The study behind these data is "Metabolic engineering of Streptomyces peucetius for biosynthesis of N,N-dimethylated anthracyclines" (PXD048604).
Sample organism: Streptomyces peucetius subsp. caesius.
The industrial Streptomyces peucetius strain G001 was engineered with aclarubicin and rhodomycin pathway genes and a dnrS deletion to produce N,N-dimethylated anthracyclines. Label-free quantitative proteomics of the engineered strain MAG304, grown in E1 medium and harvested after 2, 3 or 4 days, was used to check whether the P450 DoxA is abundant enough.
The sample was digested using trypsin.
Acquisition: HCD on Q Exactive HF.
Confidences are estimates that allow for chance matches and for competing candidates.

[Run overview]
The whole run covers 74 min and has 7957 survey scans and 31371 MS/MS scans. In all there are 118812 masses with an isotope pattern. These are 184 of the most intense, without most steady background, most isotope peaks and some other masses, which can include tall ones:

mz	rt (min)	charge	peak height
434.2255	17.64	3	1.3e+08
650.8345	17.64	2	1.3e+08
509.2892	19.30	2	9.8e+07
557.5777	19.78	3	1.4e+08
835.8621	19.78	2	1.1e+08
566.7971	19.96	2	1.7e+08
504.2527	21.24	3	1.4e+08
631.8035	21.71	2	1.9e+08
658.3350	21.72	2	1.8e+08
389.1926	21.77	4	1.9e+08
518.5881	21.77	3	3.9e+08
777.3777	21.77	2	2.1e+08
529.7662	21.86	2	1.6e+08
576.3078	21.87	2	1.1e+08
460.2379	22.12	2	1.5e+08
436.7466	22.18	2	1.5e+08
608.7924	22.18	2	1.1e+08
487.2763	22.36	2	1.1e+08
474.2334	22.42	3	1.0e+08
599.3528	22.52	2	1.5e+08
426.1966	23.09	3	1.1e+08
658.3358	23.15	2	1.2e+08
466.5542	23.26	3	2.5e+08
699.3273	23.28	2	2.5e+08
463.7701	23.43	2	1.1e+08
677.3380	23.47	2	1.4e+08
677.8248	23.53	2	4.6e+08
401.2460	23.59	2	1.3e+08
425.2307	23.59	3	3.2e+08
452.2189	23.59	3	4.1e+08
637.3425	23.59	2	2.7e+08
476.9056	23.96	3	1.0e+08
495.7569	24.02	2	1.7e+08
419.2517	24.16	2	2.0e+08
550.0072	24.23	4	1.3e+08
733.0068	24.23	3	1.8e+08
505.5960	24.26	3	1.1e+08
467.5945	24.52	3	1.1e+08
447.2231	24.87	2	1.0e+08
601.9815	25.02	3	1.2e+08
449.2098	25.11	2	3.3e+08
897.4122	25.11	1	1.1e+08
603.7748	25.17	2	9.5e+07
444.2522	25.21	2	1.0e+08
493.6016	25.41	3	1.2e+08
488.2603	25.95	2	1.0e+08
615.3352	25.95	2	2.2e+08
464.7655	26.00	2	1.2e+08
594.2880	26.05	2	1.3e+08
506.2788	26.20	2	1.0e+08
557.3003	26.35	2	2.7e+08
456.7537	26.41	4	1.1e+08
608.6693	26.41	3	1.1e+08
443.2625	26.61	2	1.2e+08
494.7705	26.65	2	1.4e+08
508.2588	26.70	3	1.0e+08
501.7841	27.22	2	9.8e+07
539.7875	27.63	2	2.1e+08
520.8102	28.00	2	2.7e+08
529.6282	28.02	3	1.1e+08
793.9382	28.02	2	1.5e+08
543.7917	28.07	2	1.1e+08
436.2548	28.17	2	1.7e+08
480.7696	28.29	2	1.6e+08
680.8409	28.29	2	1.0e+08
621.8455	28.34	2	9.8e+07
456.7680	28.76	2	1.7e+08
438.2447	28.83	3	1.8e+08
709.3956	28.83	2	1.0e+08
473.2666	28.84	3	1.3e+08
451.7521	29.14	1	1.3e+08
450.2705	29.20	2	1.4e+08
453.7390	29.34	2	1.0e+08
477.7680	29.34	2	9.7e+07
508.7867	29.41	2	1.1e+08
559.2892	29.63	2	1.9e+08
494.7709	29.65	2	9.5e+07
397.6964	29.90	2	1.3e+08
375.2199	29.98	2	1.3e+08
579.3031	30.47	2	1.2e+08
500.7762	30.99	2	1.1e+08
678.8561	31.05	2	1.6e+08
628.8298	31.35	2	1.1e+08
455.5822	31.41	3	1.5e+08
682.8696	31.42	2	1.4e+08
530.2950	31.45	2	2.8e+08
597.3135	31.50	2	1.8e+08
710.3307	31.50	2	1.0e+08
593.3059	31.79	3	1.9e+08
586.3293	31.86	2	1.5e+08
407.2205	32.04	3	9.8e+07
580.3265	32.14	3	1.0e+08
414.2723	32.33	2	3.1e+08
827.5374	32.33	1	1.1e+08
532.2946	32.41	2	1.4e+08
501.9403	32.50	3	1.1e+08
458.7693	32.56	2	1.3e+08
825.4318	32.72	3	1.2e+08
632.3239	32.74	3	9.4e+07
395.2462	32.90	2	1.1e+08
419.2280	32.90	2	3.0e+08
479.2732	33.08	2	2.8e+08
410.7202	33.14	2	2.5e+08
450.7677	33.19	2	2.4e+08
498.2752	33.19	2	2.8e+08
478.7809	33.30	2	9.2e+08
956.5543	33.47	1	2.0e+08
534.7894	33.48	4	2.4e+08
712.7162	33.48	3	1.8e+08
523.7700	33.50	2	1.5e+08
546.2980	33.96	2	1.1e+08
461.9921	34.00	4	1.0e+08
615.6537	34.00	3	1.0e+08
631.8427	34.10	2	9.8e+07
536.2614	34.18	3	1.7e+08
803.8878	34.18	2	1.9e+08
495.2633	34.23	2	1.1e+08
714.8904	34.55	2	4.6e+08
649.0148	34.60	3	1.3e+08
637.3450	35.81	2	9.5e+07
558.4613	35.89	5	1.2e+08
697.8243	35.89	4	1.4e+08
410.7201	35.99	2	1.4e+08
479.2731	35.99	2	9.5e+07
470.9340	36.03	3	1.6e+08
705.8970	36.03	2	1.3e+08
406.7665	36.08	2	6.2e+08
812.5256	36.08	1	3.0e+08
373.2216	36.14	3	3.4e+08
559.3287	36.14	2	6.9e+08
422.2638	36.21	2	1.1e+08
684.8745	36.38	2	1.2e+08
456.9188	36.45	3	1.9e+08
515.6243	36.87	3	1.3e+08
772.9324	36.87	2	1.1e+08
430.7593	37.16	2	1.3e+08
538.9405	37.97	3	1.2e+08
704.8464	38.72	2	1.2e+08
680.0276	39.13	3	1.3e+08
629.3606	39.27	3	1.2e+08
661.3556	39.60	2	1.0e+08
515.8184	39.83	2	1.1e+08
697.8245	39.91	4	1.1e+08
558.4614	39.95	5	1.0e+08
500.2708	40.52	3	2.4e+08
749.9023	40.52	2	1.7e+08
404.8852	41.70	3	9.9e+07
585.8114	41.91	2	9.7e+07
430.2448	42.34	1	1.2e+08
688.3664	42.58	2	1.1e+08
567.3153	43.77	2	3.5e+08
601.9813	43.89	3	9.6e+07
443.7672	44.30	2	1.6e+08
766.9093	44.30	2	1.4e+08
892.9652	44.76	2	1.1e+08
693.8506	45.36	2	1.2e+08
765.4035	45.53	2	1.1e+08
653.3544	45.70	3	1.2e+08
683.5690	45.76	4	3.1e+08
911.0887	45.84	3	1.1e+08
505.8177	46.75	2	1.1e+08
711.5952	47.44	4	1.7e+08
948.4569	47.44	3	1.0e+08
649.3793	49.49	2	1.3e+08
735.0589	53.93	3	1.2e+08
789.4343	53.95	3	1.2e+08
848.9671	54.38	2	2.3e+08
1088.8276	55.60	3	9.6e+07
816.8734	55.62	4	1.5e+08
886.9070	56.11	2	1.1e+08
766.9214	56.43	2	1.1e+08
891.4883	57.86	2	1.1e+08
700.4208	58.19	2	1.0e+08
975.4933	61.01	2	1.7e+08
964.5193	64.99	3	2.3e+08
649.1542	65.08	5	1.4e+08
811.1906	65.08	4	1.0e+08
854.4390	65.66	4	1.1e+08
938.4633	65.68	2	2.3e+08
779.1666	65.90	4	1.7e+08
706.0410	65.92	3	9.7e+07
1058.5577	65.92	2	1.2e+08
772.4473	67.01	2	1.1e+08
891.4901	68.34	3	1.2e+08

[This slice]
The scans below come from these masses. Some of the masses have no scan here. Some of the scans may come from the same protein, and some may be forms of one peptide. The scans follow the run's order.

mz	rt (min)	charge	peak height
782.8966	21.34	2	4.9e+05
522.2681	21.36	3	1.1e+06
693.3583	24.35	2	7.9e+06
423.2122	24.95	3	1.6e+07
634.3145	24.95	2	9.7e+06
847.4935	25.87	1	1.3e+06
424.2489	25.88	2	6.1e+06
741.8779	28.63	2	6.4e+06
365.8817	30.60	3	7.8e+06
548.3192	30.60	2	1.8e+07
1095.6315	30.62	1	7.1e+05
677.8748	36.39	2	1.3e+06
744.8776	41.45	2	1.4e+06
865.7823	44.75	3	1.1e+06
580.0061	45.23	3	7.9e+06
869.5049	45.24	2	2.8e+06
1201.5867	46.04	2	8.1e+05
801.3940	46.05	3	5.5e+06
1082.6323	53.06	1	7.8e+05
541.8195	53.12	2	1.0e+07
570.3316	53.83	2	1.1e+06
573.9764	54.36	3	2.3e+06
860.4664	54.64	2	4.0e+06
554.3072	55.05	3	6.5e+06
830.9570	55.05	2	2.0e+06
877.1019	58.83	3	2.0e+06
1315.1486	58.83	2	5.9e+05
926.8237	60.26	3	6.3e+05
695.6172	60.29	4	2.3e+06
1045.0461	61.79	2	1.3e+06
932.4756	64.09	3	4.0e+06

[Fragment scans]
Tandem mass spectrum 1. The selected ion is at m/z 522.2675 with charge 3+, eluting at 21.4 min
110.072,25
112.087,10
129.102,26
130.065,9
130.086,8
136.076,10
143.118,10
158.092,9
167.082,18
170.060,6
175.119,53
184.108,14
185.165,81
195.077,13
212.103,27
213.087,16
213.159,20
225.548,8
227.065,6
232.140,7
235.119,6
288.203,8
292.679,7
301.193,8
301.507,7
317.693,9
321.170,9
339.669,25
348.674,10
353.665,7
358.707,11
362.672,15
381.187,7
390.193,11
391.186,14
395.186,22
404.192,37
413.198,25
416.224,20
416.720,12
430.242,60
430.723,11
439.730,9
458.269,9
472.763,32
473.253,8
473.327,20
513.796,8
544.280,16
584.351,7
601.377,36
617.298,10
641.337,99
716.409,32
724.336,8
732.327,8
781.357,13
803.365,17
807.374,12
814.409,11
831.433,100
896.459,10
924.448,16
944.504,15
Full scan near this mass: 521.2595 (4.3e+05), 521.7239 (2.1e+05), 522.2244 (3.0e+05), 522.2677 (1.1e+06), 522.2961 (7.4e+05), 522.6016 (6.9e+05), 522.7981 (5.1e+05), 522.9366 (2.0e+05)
Sequence: EDSRVHTVPNPTGR - 99%
Annotated peaks:
imm(H): 110.072
imm(R-NH3): 112.087
y1-NH3+: 158.092
y1+: 175.119
b2-H2O+: 227.065
y2+: 232.140
y6++: 321.170
b6-H2O++: 353.665
b6++: 362.672
b7-H2O++: 404.192
b7++: 413.198
y4+: 430.242
y5+: 544.280
y6+: 641.337
b6+: 724.336
b7-H2O+: 807.374
a8+: 896.459
b8+: 924.448

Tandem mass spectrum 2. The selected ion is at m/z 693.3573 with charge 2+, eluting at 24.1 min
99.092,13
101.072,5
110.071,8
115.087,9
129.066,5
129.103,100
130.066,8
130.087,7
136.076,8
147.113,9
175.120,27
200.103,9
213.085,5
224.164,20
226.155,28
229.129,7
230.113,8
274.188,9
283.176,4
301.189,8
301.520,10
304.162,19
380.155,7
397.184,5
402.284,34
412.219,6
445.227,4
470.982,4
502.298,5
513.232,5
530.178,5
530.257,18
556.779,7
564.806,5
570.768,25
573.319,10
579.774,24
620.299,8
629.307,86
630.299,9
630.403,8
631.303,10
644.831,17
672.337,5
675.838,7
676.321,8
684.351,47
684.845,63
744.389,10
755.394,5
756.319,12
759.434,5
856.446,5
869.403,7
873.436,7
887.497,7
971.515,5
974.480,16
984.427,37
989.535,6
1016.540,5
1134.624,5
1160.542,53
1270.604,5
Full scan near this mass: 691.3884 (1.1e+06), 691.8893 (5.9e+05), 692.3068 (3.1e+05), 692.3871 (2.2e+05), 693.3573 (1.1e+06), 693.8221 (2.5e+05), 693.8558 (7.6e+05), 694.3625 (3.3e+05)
Sequence: (-17.03)-QERETELDRVK - 99%
Annotated peaks:
imm(Q): 101.072
y1-H2O+: 129.103
y1-NH3+: 130.087
y1+: 147.113
a2+: 213.085
b3-NH3+: 380.155
b3+: 397.184
y3+: 402.284
y9-NH3++: 564.806
b9++: 570.768
y9++: 573.319
b10++: 620.299
y5+: 630.403
parent-H2O++: 684.351
parent-NH3++: 684.845
b6+: 756.319
y6+: 759.434
b7+: 869.403
y8-H2O+: 971.515
b8+: 984.427
y8+: 989.535

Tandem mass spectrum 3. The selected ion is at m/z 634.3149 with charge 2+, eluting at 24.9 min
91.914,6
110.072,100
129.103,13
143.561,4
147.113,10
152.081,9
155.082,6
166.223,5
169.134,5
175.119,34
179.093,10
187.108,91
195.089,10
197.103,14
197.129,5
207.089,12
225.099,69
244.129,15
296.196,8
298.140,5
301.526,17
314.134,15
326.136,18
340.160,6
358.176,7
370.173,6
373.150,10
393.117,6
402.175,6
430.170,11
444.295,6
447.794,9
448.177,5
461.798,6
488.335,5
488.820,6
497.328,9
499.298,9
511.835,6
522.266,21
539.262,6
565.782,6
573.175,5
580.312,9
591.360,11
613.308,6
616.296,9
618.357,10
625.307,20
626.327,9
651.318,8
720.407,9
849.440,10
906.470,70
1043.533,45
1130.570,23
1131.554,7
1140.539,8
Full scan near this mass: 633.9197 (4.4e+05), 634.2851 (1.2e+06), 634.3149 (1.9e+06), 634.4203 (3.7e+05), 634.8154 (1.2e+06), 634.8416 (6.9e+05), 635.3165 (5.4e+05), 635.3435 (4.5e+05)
Sequence: HSHGEEFAVVR - 99%
Annotated peaks:
imm(H): 110.072
y1+: 175.119
int HG: 195.089
a2+: 197.103
b2-H2O+: 207.089
b2+: 225.099
y4+: 444.295
y9++: 522.266
y10++: 565.782
y5+: 591.360
parent-H2O++: 625.307
y6+: 720.407
y7+: 849.440
y8+: 906.470
y9+: 1043.533
y10+: 1130.570

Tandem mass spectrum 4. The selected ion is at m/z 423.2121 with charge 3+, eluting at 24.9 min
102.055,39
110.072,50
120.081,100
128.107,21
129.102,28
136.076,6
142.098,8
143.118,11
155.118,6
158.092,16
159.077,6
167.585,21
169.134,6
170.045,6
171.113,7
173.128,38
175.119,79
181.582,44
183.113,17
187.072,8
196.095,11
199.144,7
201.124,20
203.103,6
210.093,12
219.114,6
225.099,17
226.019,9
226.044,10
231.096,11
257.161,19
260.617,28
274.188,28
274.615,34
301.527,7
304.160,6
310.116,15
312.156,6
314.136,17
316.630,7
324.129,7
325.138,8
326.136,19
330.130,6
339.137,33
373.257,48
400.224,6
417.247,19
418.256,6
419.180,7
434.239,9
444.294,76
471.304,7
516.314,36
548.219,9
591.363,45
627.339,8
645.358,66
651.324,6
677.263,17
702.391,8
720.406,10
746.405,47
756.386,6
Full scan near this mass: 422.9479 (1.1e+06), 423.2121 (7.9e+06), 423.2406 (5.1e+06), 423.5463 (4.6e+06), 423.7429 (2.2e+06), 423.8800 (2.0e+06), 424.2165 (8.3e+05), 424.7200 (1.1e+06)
The same neutral mass as scan 3, in a different charge state and at about the same time. Recurring here: that scan's b2+, y1+, y4+, y5+ and y6+.
Sequence: HSHGEEFAVVR - 99%
Annotated peaks:
imm(E): 102.055
imm(H): 110.072
imm(F): 120.081
int AV-CO: 143.118
y1-NH3+: 158.092
int GE-CO: 159.077
int AV: 171.113
y1+: 175.119
b3++: 181.582
int GE: 187.072
int VV: 199.144
b4++: 210.093
int FA: 219.114
b2+: 225.099
y2-NH3+: 257.161
y2+: 274.188
b5++: 274.615
int HGE: 324.129
b6-H2O++: 330.130
b6++: 339.137
y3+: 373.257
b4+: 419.180
y4+: 444.294
b5+: 548.219
y5+: 591.363
b6+: 677.263
y6-H2O+: 702.391
y6+: 720.406
Probable co-eluting peptide: VTEVLER, 2+, precursor 423.24. Ions: b2+ 201.124, y2+ 304.160, y3+ 417.247, y4+ 516.314, y5+ 645.358, y6+ 746.405

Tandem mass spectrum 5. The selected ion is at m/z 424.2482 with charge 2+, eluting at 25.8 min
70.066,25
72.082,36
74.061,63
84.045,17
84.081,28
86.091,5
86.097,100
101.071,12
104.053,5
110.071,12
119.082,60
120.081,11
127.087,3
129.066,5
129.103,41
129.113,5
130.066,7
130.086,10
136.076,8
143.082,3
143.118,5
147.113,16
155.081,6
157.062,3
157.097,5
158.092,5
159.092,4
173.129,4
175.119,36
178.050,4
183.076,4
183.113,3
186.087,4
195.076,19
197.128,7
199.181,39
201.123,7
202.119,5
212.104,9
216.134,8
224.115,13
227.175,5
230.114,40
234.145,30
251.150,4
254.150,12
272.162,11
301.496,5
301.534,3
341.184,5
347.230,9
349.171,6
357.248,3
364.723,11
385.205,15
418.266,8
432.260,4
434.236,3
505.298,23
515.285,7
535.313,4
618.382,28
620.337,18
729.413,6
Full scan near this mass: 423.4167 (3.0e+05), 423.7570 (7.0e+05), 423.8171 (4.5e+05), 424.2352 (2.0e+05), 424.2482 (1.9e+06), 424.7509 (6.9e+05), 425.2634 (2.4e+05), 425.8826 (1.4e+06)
Sequence: TQLSALSK - 99%
Annotated peaks:
a1+: 74.061
imm(Q-NH3): 84.045
imm(K-NH3): 84.081
imm(L/I): 86.097
imm(Q): 101.071
y1-H2O+: 129.103
y1-NH3+: 130.086
y1+: 147.113
y4-NH3++: 201.123
a2+: 202.119
b2-H2O+: 212.104
y2-H2O+: 216.134
b2+: 230.114
y2+: 234.145
int LSA-H2O: 254.150
int LSA: 272.162
y3+: 347.230
y7-H2O++: 364.723
y4+: 418.266
y5+: 505.298
y6+: 618.382
y7-NH3+: 729.413

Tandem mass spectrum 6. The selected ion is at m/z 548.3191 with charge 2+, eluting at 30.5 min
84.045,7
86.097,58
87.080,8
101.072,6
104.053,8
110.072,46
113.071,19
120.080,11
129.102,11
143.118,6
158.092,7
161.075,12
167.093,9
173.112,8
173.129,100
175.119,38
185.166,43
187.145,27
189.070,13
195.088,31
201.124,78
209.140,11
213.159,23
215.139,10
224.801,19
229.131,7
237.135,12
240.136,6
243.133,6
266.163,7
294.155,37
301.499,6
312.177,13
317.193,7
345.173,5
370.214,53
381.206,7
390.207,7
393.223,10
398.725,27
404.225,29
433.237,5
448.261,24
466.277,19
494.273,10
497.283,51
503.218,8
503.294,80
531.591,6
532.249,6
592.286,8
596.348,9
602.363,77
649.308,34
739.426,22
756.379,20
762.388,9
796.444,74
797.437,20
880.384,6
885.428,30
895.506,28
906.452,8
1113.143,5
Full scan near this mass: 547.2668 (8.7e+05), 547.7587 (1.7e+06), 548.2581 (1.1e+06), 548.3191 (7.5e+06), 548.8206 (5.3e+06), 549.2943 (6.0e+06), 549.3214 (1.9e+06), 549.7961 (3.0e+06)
Sequence: SLVGHVVSAAR - 99%
Annotated peaks:
imm(L/I): 86.097
imm(H): 110.072
y1-NH3+: 158.092
int GH-CO: 167.093
a2+: 173.129
y1+: 175.119
int LV-CO: 185.166
int GH: 195.088
b2+: 201.124
int HV-CO: 209.140
int LV: 213.159
y2-NH3+: 229.131
int HV: 237.135
int VGH: 294.155
y3+: 317.193
y7++: 370.214
int VGHV: 393.223
y8++: 398.725
y4+: 404.225
y9++: 448.261
a5+: 466.277
b5+: 494.273
y5+: 503.294
y6+: 602.363
y7+: 739.426
y8+: 796.444
y9+: 895.506
Probable co-eluting peptide: GMGSLGAMQSR, 2+, precursor 547.76. Ions: b2+ 189.070, y3+ 390.207, y5+ 592.286, y6+ 649.308, y7+ 762.388, y9+ 906.452

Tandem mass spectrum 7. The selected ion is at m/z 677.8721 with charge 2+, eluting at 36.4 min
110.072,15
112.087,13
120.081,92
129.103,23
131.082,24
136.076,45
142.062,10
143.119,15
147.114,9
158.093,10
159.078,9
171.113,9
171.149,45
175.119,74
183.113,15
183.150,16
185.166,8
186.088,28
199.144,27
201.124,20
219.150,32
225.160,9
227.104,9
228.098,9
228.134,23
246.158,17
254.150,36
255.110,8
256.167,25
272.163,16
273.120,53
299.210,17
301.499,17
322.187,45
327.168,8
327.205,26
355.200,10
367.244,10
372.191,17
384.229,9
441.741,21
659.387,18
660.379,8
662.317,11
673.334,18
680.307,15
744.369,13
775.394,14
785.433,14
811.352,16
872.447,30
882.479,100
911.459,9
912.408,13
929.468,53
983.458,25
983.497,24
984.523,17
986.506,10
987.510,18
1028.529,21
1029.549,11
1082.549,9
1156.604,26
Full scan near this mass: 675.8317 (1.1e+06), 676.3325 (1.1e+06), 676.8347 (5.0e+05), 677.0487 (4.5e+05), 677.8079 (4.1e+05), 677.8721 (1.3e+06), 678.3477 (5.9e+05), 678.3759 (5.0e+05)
Sequence: VVGAVGPLTEEGAR - 99%
Annotated peaks:
imm(R-NH3): 112.087
y1-NH3+: 158.093
a2+: 171.149
y1+: 175.119
b2+: 199.144
int VGA: 228.134
y2+: 246.158
int VGP: 254.150
b3+: 256.167
a4+: 299.210
b4+: 327.205
y6+: 662.317
y7+: 775.394
y8+: 872.447
y9-H2O+: 911.459
y9+: 929.468
y10+: 1028.529
y11-NH3+: 1082.549
y12+: 1156.604

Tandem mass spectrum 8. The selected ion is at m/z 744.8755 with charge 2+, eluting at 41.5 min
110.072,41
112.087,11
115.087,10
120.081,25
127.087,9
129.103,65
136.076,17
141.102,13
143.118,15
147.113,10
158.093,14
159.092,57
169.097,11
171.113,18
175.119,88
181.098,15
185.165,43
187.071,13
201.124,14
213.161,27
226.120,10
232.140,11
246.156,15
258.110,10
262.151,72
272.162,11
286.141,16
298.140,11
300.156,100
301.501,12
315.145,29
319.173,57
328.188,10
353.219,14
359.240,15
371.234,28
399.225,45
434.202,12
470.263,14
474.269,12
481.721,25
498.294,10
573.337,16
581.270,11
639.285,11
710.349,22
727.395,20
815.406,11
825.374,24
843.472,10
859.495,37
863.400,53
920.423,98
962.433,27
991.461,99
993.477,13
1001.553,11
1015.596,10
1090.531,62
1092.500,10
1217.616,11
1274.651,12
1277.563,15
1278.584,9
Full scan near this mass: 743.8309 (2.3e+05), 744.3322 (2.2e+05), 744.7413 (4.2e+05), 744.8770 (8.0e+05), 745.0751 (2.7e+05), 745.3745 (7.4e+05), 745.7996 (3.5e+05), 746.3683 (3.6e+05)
Sequence: ADLVVAGPGQFDSGR - 99%
Annotated peaks:
imm(R-NH3): 112.087
imm(F): 120.081
int VA-CO: 143.118
y1-NH3+: 158.093
int VA: 171.113
y1+: 175.119
int LV-CO: 185.165
b2+: 187.071
int LV: 213.161
int AGP: 226.120
y2+: 232.140
a3+: 272.162
b3+: 300.156
y3+: 319.173
int DLV: 328.188
b4+: 399.225
y4+: 434.202
b5+: 498.294
y5+: 581.270
y8+: 863.400
y9+: 920.423
y10+: 991.461
y11+: 1090.531
Probable co-eluting peptide: YERPLLASATDGVGTKVDIAR, 3+, precursor 744.74. Ions: y2+ 246.156, y3+ 359.240, y4+ 474.269, y5+ 573.337, b7+ 843.472, y8+ 859.495, y10+ 1015.596, b11+ 1217.616

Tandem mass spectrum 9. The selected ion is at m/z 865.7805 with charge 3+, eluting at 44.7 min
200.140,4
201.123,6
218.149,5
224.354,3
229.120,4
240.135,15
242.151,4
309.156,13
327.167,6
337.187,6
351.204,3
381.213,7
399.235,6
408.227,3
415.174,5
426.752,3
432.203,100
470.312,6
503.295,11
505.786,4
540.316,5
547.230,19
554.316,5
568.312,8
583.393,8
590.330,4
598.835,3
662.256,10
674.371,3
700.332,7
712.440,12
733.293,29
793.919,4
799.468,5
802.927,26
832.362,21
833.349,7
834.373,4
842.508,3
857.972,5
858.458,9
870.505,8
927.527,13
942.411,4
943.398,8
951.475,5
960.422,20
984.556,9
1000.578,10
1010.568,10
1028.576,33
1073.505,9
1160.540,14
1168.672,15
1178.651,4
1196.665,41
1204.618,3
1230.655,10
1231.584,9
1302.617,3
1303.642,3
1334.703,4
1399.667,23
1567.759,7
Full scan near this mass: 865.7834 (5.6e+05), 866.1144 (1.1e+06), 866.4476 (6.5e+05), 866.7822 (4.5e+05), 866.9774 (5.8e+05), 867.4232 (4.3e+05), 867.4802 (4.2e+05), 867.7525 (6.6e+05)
Sequence: RTVLLESAGTPAPAASLQVADDPC(+57.02)R - 99%
Annotated peaks:
int TV: 201.123
int APA: 240.135
int LQ: 242.151
int AGTP: 327.167
int PAPA: 337.187
int PAPAA: 408.227
y3-NH3+: 415.174
b8-H2O++: 426.752
y3+: 432.203
b4+: 470.312
b10-H2O++: 505.786
y4+: 547.230
b11-H2O++: 554.316
int PAASLQ: 568.312
b5+: 583.393
b12++: 598.835
y5+: 662.256
b14-NH3++: 674.371
y13++: 700.332
b6+: 712.440
y6+: 733.293
b7+: 799.468
y7+: 832.362
a8+: 842.508
b8+: 870.505
b9+: 927.527
y8-H2O+: 942.411
y8-NH3+: 943.398
y8+: 960.422
a10+: 1000.578
b10-H2O+: 1010.568
b10+: 1028.576
y9+: 1073.505
y10+: 1160.540
a12+: 1168.672
b12-H2O+: 1178.651
b12+: 1196.665
y11+: 1231.584
y12+: 1302.617
y13+: 1399.667
y15+: 1567.759

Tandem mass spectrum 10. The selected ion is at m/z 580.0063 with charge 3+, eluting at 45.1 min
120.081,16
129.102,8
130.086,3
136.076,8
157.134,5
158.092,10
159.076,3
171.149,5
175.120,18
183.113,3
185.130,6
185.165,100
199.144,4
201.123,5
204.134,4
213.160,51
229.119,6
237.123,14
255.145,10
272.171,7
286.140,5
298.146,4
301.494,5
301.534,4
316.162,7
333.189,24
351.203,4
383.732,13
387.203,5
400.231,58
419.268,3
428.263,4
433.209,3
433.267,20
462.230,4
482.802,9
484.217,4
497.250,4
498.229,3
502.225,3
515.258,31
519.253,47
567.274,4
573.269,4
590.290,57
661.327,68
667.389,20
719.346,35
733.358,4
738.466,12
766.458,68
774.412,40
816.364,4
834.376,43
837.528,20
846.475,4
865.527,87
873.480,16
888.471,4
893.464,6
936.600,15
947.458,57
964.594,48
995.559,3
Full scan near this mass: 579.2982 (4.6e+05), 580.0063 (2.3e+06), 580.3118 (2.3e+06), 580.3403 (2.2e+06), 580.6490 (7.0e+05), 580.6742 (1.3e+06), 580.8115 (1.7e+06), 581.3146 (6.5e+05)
Sequence: SAIRPAAVVVLAAGEGTR - 99%
Annotated peaks:
int AI-CO: 157.134
y1-NH3+: 158.092
b2+: 159.076
int VV-CO: 171.149
y1+: 175.120
int AI: 185.130
int VL-CO: 185.165
int VV: 199.144
int VL: 213.160
y3-NH3+: 316.162
y3+: 333.189
b8++: 383.732
b4+: 428.263
b9++: 433.267
y4+: 462.230
b10++: 482.802
y5-NH3+: 502.225
y5+: 519.253
y6-NH3+: 573.269
y6+: 590.290
y7+: 661.327
b7+: 667.389
a8+: 738.466
b8+: 766.458
y8+: 774.412
a9+: 837.528
b9+: 865.527
y9+: 873.480
a10+: 936.600
b10+: 964.594

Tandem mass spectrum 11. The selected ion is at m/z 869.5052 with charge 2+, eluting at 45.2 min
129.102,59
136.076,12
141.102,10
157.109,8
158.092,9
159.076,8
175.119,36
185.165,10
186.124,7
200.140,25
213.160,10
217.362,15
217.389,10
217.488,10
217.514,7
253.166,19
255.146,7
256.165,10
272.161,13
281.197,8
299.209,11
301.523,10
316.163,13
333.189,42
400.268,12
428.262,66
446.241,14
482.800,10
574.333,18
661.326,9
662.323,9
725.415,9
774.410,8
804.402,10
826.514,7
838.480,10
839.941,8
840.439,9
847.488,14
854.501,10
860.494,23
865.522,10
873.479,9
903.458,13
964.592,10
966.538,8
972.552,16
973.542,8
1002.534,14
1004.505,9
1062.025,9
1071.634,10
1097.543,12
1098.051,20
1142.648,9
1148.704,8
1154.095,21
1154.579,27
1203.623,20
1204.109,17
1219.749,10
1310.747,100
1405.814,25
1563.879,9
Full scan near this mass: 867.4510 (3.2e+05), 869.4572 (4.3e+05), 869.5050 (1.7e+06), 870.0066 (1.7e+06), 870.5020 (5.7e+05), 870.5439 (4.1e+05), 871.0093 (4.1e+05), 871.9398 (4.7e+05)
The same neutral mass as scan 10, at another charge and at about the same time. Shared peaks include that scan's b9+, b10+, b10++, y1+, y3+, y7+, y8+ and y9+.
Sequence: SAIRPAAVVVLAAGEGTR - 99%
Annotated peaks:
y1-H2O+: 157.109
y1-NH3+: 158.092
b2+: 159.076
y1+: 175.119
int VL-CO: 185.165
int VL: 213.160
int LAA: 256.165
b3+: 272.161
y3-NH3+: 316.163
y3+: 333.189
a4+: 400.268
b4+: 428.262
b10++: 482.800
y7+: 661.326
y15-NH3++: 725.415
y8+: 774.410
parent-H2O++: 860.494
b9+: 865.522
y9+: 873.479
b10+: 964.592
y10+: 972.552
y12+: 1142.648
b12+: 1148.704
b13+: 1219.749
y14+: 1310.747
b15+: 1405.814
b17+: 1563.879

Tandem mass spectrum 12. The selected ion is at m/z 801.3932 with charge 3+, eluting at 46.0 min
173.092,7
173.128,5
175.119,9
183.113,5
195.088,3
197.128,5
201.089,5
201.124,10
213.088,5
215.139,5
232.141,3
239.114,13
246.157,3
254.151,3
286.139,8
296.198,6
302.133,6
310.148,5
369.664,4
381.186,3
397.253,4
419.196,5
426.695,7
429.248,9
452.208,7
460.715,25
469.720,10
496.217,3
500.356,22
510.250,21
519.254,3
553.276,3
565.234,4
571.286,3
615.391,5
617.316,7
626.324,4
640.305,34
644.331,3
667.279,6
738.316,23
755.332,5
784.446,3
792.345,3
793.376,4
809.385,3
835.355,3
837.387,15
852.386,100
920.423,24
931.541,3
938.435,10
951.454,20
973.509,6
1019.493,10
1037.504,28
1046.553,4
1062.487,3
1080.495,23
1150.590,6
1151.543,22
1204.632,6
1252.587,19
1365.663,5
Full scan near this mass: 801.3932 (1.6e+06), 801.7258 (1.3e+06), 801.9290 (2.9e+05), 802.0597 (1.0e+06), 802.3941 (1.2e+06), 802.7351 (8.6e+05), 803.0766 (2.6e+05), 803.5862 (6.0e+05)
Sequence: THAADGNAVTVLTAEVPDSTGYGR - 99%
Annotated peaks:
int TA: 173.092
int VT-CO: 173.128
y1+: 175.119
int VT-H2O: 183.113
int VP: 197.128
int AE: 201.089
int VT: 201.124
int PD: 213.088
int LT: 215.139
y2+: 232.141
b2+: 239.114
int TAE: 302.133
b3+: 310.148
b8++: 369.664
b4+: 381.186
b9++: 419.196
y8++: 426.695
b10-H2O++: 460.715
b10++: 469.720
b5+: 496.217
b11-H2O++: 510.250
b11++: 519.254
y5+: 553.276
b13-H2O++: 617.316
b13++: 626.324
y6+: 640.305
b7+: 667.279
b8+: 738.316
y7+: 755.332
a9+: 809.385
y8-NH3+: 835.355
b9+: 837.387
y8+: 852.386
b10-H2O+: 920.423
b10+: 938.435
y9+: 951.454
b11-H2O+: 1019.493
b11+: 1037.504
y10-H2O+: 1062.487
y10+: 1080.495
b12+: 1150.590
y11+: 1151.543
y12+: 1252.587
y13+: 1365.663

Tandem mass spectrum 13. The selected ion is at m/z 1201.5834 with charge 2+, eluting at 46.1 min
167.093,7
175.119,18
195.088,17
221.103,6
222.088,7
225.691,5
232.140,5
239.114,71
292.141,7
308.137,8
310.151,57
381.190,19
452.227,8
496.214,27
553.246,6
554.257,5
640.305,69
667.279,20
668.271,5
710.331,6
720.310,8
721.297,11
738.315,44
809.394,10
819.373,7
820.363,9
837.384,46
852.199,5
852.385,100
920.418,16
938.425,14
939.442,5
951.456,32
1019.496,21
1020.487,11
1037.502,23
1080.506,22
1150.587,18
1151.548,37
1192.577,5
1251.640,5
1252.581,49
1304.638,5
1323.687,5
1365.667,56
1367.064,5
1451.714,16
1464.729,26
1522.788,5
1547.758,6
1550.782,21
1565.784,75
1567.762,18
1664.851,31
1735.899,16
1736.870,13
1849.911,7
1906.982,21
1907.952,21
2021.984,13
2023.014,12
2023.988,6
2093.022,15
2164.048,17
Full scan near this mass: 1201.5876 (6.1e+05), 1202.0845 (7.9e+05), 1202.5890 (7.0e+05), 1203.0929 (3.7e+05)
The same neutral mass as scan 12, at another charge and at about the same time. The peaks in common include scan 12's y2+, y6+, y8+, y9+, y10+, y11+, y12+ and y13+.
Sequence: THAADGNAVTVLTAEVPDSTGYGR - 99%
Annotated peaks:
y1+: 175.119
b2-H2O+: 221.103
y2+: 232.140
b2+: 239.114
b3-H2O+: 292.141
b3+: 310.151
b4+: 381.190
y4+: 452.227
b5+: 496.214
y6+: 640.305
b7+: 667.279
b8-H2O+: 720.310
b8-NH3+: 721.297
b8+: 738.315
a9+: 809.394
b9-H2O+: 819.373
b9-NH3+: 820.363
b9+: 837.384
y8+: 852.385
b10-H2O+: 920.418
b10+: 938.425
y9+: 951.456
b11-H2O+: 1019.496
b11-NH3+: 1020.487
b11+: 1037.502
y10+: 1080.506
b12+: 1150.587
y11+: 1151.548
parent-H2O++: 1192.577
b13+: 1251.640
y12+: 1252.581
y13+: 1365.667
b15+: 1451.714
y14+: 1464.729
a16+: 1522.788
y15-H2O+: 1547.758
b16+: 1550.782
y15+: 1565.784
y16+: 1664.851
y17+: 1735.899
b19+: 1849.911
y20+: 2021.984
y21+: 2093.022
y22+: 2164.048

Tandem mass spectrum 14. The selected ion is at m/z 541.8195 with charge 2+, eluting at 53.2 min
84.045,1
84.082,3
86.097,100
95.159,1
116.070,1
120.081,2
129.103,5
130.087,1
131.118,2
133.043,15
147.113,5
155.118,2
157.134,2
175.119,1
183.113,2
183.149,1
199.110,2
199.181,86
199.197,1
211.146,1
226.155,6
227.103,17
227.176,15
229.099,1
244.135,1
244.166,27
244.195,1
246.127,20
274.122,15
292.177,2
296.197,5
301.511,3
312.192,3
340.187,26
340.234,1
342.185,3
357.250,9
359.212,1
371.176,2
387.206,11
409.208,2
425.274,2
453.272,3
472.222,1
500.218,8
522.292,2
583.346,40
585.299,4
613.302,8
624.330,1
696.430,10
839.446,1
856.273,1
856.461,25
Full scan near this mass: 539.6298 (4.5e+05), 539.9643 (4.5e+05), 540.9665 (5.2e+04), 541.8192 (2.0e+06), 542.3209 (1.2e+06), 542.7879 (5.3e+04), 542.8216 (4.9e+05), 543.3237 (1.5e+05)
Sequence: LIC(+57.02)LPELPK - 99%
Annotated peaks:
imm(E-H2O): 84.045
imm(K-NH3): 84.082
imm(L/I): 86.097
y1-H2O+: 129.103
y1-NH3+: 130.087
imm(C(cam)): 133.043
y1+: 147.113
int LP-CO: 183.149
int PE-CO: 199.110
a2+: 199.181
int LP: 211.146
y2-H2O+: 226.155
int PE: 227.103
b2+: 227.176
y2+: 244.166
int IC(+57.02)-CO: 246.127
int IC(+57.02): 274.122
y5++: 292.177
int LPE: 340.187
y3+: 357.250
a3+: 359.212
int C(+57.02)LP: 371.176
b3+: 387.206
int LPEL: 453.272
int C(+57.02)LPE: 500.218
y5+: 583.346
y6+: 696.430
y7+: 856.461

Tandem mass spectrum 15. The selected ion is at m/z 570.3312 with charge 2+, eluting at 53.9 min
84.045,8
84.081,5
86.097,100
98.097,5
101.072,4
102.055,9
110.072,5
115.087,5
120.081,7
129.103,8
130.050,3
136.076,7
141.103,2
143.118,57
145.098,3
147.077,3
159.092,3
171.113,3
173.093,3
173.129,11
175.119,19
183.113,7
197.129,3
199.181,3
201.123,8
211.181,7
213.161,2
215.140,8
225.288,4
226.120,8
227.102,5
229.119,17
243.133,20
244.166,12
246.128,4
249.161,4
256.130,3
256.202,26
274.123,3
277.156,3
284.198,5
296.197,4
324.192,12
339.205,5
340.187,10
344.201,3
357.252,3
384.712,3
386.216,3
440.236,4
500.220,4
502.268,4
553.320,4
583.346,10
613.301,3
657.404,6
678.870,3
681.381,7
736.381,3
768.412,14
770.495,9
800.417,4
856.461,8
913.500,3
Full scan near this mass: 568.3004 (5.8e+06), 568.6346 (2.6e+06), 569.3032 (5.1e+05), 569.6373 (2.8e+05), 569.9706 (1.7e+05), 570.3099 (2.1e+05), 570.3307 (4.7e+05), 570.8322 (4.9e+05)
Sequence: (+57.02)-LIC(+57.02)LPELPK - 40%
Annotated peaks:
imm(E-H2O): 84.045
imm(K-NH3): 84.081
imm(L/I): 86.097
imm(E): 102.055
y1-H2O+: 129.103
a1+: 143.118
b1+: 171.113
int EL-CO: 215.140
int PE: 227.102
int EL: 243.133
y2+: 244.166
int IC(+57.02)-CO: 246.128
a2+: 256.202
int IC(+57.02): 274.123
b2+: 284.198
int LPE: 340.187
y3+: 357.252
int C(+57.02)LPE: 500.220
y5+: 583.346
y7+: 856.461

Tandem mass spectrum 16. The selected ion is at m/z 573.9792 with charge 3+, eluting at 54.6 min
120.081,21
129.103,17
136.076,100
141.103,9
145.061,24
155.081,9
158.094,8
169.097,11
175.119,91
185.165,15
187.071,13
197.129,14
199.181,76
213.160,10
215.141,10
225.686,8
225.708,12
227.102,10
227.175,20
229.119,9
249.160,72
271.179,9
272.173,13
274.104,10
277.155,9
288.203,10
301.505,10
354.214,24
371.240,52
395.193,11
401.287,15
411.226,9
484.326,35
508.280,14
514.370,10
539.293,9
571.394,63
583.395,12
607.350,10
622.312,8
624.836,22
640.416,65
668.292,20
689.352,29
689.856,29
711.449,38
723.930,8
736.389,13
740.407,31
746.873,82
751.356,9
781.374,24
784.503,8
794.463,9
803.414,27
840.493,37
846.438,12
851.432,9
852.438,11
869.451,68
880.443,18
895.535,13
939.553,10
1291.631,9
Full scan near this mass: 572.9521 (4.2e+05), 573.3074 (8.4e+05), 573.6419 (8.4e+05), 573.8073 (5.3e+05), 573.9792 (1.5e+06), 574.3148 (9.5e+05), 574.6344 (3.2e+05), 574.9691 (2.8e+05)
Sequence: SGEPPAELVEAGVLPVR - 90%
Annotated peaks:
b2+: 145.061
y1-NH3+: 158.094
y1+: 175.119
b3+: 274.104
y3-NH3+: 354.214
y3+: 371.240
int EPPA: 395.193
int PAEL: 411.226
y4+: 484.326
int PPAEL: 508.280
y5+: 583.395
int PPAELV: 607.350
y6+: 640.416
b7+: 668.292
y7+: 711.449
b8+: 781.374
y8+: 840.493
b9+: 880.443

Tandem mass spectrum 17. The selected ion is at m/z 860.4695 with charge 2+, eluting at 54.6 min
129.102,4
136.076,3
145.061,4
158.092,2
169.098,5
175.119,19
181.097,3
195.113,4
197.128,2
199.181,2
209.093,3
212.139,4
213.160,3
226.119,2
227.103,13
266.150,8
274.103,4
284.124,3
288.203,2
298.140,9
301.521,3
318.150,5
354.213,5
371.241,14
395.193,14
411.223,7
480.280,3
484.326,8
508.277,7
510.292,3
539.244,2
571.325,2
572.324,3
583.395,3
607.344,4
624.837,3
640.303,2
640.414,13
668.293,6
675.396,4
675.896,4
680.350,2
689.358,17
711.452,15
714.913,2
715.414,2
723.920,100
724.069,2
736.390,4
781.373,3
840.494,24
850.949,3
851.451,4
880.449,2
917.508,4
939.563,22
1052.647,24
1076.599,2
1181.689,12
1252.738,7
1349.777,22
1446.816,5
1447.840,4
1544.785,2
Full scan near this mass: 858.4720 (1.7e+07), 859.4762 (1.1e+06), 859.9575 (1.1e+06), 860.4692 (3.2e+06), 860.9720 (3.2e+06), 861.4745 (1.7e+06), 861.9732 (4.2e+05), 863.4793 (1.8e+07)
Same neutral mass as scan 16, in a different charge state and at about the same time. Shared peaks include scan 16's b9+, y1+, y3+, y4+, y5+, y6+, y7+ and y8+.
Sequence: SGEPPAELVEAGVLPVR - 99%
Annotated peaks:
b2+: 145.061
y1-NH3+: 158.092
int PA: 169.098
y1+: 175.119
int PP: 195.113
int PV: 197.128
int EP-H2O: 209.093
int LV: 213.160
int EP: 227.103
int PPA: 266.150
b3+: 274.103
int GEP: 284.124
int PAE: 298.140
y3-NH3+: 354.213
y3+: 371.241
int EPPA: 395.193
int PAEL: 411.223
y4+: 484.326
int PPAEL: 508.277
int PAELV: 510.292
b6+: 539.244
y5+: 583.395
int PPAELV: 607.344
y6+: 640.414
b7+: 668.293
y13++: 675.396
y13++ 13C: 675.896
y7+: 711.452
y14-H2O++: 714.913
y14-NH3++: 715.414
y14++: 723.920
b8+: 781.373
y8+: 840.494
b9+: 880.449
y9+: 939.563
y10+: 1052.647
y11+: 1181.689
y12+: 1252.738
y13+: 1349.777

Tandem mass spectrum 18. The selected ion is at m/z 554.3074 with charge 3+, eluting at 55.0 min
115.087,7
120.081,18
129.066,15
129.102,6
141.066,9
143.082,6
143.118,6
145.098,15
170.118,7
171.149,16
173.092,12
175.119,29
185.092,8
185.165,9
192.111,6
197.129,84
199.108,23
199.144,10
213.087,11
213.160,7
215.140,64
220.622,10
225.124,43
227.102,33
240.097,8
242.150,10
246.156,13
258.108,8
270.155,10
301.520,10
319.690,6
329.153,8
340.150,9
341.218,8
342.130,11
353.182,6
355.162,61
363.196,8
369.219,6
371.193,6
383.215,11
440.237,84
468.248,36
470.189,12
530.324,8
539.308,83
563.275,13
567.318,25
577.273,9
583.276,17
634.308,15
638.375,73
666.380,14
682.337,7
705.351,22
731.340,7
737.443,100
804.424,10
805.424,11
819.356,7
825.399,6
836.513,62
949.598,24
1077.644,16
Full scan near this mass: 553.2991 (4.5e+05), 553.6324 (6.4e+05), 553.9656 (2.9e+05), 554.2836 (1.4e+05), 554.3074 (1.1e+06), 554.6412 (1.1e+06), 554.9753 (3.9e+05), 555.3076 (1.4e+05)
Sequence: ELDPEQLVVVVGHAR - 98%
Annotated peaks:
int VV-CO: 171.149
y1+: 175.119
int DP-CO: 185.092
int LV-CO: 185.165
y3++: 192.111
int PE-CO: 199.108
int VV: 199.144
int DP: 213.087
int LV: 213.160
a2+: 215.140
y4++: 220.622
b2-H2O+: 225.124
int PE: 227.102
int EQ-H2O: 240.097
int QL: 242.150
y2+: 246.156
int EQ: 258.108
y5++: 270.155
y6++: 319.690
b3-H2O+: 340.150
int QLV: 341.218
int DPE: 342.130
int EQL-H2O: 353.182
int PEQ: 355.162
int EQL: 371.193
y3+: 383.215
y4+: 440.237
int PEQL: 468.248
int DPEQ: 470.189
y5+: 539.308
int PEQLV: 567.318
y6+: 638.375
int PEQLVV: 666.380
y7+: 737.443
b7+: 825.399
y8+: 836.513
y9+: 949.598
y10+: 1077.644

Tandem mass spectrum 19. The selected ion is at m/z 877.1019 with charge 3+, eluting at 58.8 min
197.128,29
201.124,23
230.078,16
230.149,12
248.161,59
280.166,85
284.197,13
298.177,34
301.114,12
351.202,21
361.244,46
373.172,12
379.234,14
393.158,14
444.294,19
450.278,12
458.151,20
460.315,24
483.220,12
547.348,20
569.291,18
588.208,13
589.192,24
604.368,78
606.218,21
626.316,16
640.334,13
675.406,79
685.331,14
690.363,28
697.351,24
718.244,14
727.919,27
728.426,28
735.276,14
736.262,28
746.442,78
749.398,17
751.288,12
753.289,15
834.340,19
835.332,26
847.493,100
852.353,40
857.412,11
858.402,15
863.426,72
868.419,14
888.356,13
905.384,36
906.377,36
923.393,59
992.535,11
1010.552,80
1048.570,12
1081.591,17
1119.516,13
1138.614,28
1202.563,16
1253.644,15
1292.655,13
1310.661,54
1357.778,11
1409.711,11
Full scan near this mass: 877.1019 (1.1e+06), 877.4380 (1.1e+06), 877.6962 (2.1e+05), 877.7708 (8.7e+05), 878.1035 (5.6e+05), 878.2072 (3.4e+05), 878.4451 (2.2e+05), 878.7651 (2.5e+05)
Sequence: TGSDNMFVAPVTVGDGAYTAAGSVITK - 99%
Annotated peaks:
int PV: 197.128
int VT: 201.124
int DN: 230.078
y2-H2O+: 230.149
y2+: 248.161
int PVT-H2O: 280.166
int PVT: 298.177
int GDGA: 301.114
y3+: 361.244
int TVGD: 373.172
int NMF: 393.158
b5-NH3+: 458.151
y4+: 460.315
y5+: 547.348
int PVTVGD: 569.291
b6-H2O+: 588.208
b6-NH3+: 589.192
y6+: 604.368
b6+: 606.218
y7+: 675.406
y8-H2O+: 728.426
b7-H2O+: 735.276
b7-NH3+: 736.262
y8+: 746.442
b7+: 753.289
b8-H2O+: 834.340
b8-NH3+: 835.332
y9+: 847.493
b8+: 852.353
b9-H2O+: 905.384
b9-NH3+: 906.377
b9+: 923.393
y10-H2O+: 992.535
y10+: 1010.552
y11+: 1081.591
b11+: 1119.516
y12+: 1138.614
b12-H2O+: 1202.563
y13+: 1253.644
y14-H2O+: 1292.655
y14+: 1310.661

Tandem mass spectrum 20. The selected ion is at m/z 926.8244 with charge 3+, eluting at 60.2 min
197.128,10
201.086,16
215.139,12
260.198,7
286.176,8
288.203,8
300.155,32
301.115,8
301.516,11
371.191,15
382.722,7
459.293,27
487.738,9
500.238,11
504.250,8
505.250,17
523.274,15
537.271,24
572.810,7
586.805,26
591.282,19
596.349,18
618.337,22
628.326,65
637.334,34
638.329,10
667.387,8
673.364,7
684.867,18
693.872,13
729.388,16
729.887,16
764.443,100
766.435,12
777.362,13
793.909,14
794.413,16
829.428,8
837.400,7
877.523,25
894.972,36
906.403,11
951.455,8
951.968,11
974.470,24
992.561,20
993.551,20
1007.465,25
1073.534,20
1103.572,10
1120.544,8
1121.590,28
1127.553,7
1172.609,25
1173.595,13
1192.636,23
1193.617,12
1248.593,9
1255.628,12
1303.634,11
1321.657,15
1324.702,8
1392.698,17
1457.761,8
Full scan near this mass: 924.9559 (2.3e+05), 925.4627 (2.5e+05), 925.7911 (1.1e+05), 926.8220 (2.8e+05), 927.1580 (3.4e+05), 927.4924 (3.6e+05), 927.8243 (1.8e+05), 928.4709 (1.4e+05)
Sequence: DALAEVTHHVVTLAEAEDLPAHGAALK - 99%
Annotated peaks:
int TL-H2O: 197.128
int AE: 201.086
int TL: 215.139
y2+: 260.198
int TLA: 286.176
b3+: 300.155
b4+: 371.191
y8++: 382.722
y5+: 459.293
b9++: 487.738
b5+: 500.238
int PAHGAA: 505.250
b10++: 537.271
b11++: 586.805
y6+: 596.349
b12-H2O++: 628.326
b12++: 637.334
y7+: 667.387
b13-H2O++: 684.867
b13++: 693.872
b14++: 729.388
b14++ 13C: 729.887
y8+: 764.443
b15++: 793.909
b15++ 13C: 794.413
b16++: 829.428
b8+: 837.400
y9+: 877.523
b18++: 951.455
b9+: 974.470
y10+: 992.561
b10+: 1073.534
y11-H2O+: 1103.572
y11+: 1121.590
b11+: 1172.609
y12+: 1192.636
b12-H2O+: 1255.628
y13+: 1321.657
y14+: 1392.698
b14+: 1457.761

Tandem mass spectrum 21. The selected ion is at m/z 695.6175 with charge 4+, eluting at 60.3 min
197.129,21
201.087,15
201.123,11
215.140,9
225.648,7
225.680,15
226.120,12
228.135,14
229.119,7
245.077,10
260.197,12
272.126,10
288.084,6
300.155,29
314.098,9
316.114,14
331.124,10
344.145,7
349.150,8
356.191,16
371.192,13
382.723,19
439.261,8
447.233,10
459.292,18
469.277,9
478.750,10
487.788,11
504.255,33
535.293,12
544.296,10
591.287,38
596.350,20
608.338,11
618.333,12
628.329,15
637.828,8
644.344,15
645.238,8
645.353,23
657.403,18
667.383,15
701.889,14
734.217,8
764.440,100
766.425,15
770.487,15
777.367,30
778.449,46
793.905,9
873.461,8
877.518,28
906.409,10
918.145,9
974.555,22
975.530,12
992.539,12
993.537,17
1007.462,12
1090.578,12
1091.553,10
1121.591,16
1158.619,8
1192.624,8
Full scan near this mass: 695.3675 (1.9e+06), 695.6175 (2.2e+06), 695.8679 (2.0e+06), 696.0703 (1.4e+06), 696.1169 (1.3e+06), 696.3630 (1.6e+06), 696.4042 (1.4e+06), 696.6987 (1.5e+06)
Sequence: DALAEVTHHVVTLAEAEDLPAHGAALK picked at isotope +1 - 90%
Annotated peaks:
y2+: 260.197
b3+: 300.155
int AED: 316.114
b4+: 371.192
y8++: 382.723
y9++: 439.261
y5+: 459.292
y6+: 596.350
b12-H2O++: 628.329
y7+: 667.383
y8+: 764.440
b15++: 793.905
y9+: 877.518
y10-H2O+: 974.555
y10-NH3+: 975.530
y10+: 992.539
y10+ 13C: 993.537
y21++: 1090.578
y11+: 1121.591
y12+: 1192.624

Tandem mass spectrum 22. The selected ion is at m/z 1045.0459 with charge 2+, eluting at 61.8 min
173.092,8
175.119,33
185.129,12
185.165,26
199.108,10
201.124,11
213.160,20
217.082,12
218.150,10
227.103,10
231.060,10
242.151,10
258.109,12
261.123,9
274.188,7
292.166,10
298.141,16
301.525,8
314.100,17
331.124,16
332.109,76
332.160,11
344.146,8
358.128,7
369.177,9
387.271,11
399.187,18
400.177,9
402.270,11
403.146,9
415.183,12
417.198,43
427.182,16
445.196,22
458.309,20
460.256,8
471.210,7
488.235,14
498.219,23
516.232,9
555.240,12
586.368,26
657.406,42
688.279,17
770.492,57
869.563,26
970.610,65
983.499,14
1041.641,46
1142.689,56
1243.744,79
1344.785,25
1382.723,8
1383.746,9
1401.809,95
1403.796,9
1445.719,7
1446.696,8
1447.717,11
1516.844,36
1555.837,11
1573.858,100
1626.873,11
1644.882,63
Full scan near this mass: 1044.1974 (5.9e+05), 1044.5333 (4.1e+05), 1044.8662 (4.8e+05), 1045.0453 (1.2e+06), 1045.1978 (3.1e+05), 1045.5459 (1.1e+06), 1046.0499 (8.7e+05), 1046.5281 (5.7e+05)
Sequence: no confident match

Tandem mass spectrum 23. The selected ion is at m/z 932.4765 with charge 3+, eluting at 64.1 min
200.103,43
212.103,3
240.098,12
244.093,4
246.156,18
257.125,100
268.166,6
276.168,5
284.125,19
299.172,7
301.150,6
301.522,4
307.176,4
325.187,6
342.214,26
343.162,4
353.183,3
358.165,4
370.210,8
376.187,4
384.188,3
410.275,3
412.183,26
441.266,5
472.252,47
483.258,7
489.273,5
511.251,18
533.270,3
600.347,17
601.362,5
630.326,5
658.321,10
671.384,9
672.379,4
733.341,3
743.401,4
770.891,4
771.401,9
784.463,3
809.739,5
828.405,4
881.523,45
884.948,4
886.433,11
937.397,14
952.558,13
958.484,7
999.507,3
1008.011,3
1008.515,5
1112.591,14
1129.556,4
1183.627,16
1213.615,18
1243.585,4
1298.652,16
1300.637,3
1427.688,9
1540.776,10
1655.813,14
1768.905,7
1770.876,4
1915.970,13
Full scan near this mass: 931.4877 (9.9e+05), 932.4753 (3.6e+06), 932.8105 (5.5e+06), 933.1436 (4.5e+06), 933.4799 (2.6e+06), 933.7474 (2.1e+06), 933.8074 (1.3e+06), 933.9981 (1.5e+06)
Sequence: AQGLPADQVFLDLEDAC(+57.02)APLAKPEAR - 99%
Annotated peaks:
b2+: 200.103
b3-NH3+: 240.098
int DQ: 244.093
y2+: 246.156
b3+: 257.125
int GLP: 268.166
int PAD: 284.125
int QGL: 299.172
a4+: 342.214
int DQV: 343.162
b4-NH3+: 353.183
b4+: 370.210
int FLD: 376.187
int PLAK: 410.275
int PADQ: 412.183
y8++: 441.266
y4+: 472.252
int FLDL: 489.273
int PADQV: 511.251
y5+: 600.347
int PADQVF: 658.321
y6+: 671.384
y14++: 770.891
y7+: 784.463
y15++: 828.405
y8+: 881.523
y16++: 884.948
y9+: 952.558
y17++: 958.484
y18-NH3++: 999.507
y18++: 1008.011
y18++ 13C: 1008.515
y10+: 1112.591
y20++: 1129.556
y11+: 1183.627
y22++: 1213.615
y12+: 1298.652
y13+: 1427.688
y14+: 1540.776
y15+: 1655.813
y16+: 1768.905
y17+: 1915.970

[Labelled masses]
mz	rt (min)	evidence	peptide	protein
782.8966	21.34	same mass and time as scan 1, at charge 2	EDSRVHTVPNPTGR	-
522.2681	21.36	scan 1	EDSRVHTVPNPTGR	-
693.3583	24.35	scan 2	(-17.03)-QERETELDRVK	-
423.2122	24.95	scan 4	HSHGEEFAVVR	-
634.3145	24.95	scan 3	HSHGEEFAVVR	-
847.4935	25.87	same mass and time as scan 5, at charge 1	TQLSALSK	-
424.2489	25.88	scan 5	TQLSALSK	-
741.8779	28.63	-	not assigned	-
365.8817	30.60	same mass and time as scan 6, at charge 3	SLVGHVVSAAR	glmU
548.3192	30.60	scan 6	SLVGHVVSAAR	glmU
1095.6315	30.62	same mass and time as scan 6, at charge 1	SLVGHVVSAAR	glmU
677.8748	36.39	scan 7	VVGAVGPLTEEGAR	-
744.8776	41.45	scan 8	ADLVVAGPGQFDSGR	-
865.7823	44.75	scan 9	RTVLLESAGTPAPAASLQVADDPC(+57.02)R	-
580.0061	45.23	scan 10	SAIRPAAVVVLAAGEGTR	glmU
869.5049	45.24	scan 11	SAIRPAAVVVLAAGEGTR	glmU
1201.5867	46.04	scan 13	THAADGNAVTVLTAEVPDSTGYGR	glmU
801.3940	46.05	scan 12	THAADGNAVTVLTAEVPDSTGYGR	glmU
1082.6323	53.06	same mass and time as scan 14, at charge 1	LIC(+57.02)LPELPK	-
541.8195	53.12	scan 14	LIC(+57.02)LPELPK	-
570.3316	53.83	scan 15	(+57.02)-LIC(+57.02)LPELPK (only a guess)	-
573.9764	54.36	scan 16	SGEPPAELVEAGVLPVR	-
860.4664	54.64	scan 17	SGEPPAELVEAGVLPVR	-
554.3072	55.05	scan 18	ELDPEQLVVVVGHAR	glmU
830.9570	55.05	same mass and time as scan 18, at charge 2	ELDPEQLVVVVGHAR	glmU
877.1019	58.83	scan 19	TGSDNMFVAPVTVGDGAYTAAGSVITK	glmU
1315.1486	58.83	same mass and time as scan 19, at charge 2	TGSDNMFVAPVTVGDGAYTAAGSVITK	glmU
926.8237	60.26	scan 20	DALAEVTHHVVTLAEAEDLPAHGAALK	-
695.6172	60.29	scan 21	DALAEVTHHVVTLAEAEDLPAHGAALK picked at isotope +1	-
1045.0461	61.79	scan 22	not assigned	-
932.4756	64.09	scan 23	AQGLPADQVFLDLEDAC(+57.02)APLAKPEAR	-

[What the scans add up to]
- Scans 6, 10, 11, 12, 13, 18 and 19: 5 peptides of Bifunctional protein GlmU (glmU, A0ABY6I6D9). These scans cover residues 2-19, 35-60, 125-148 and 411-437 of its 482 residues.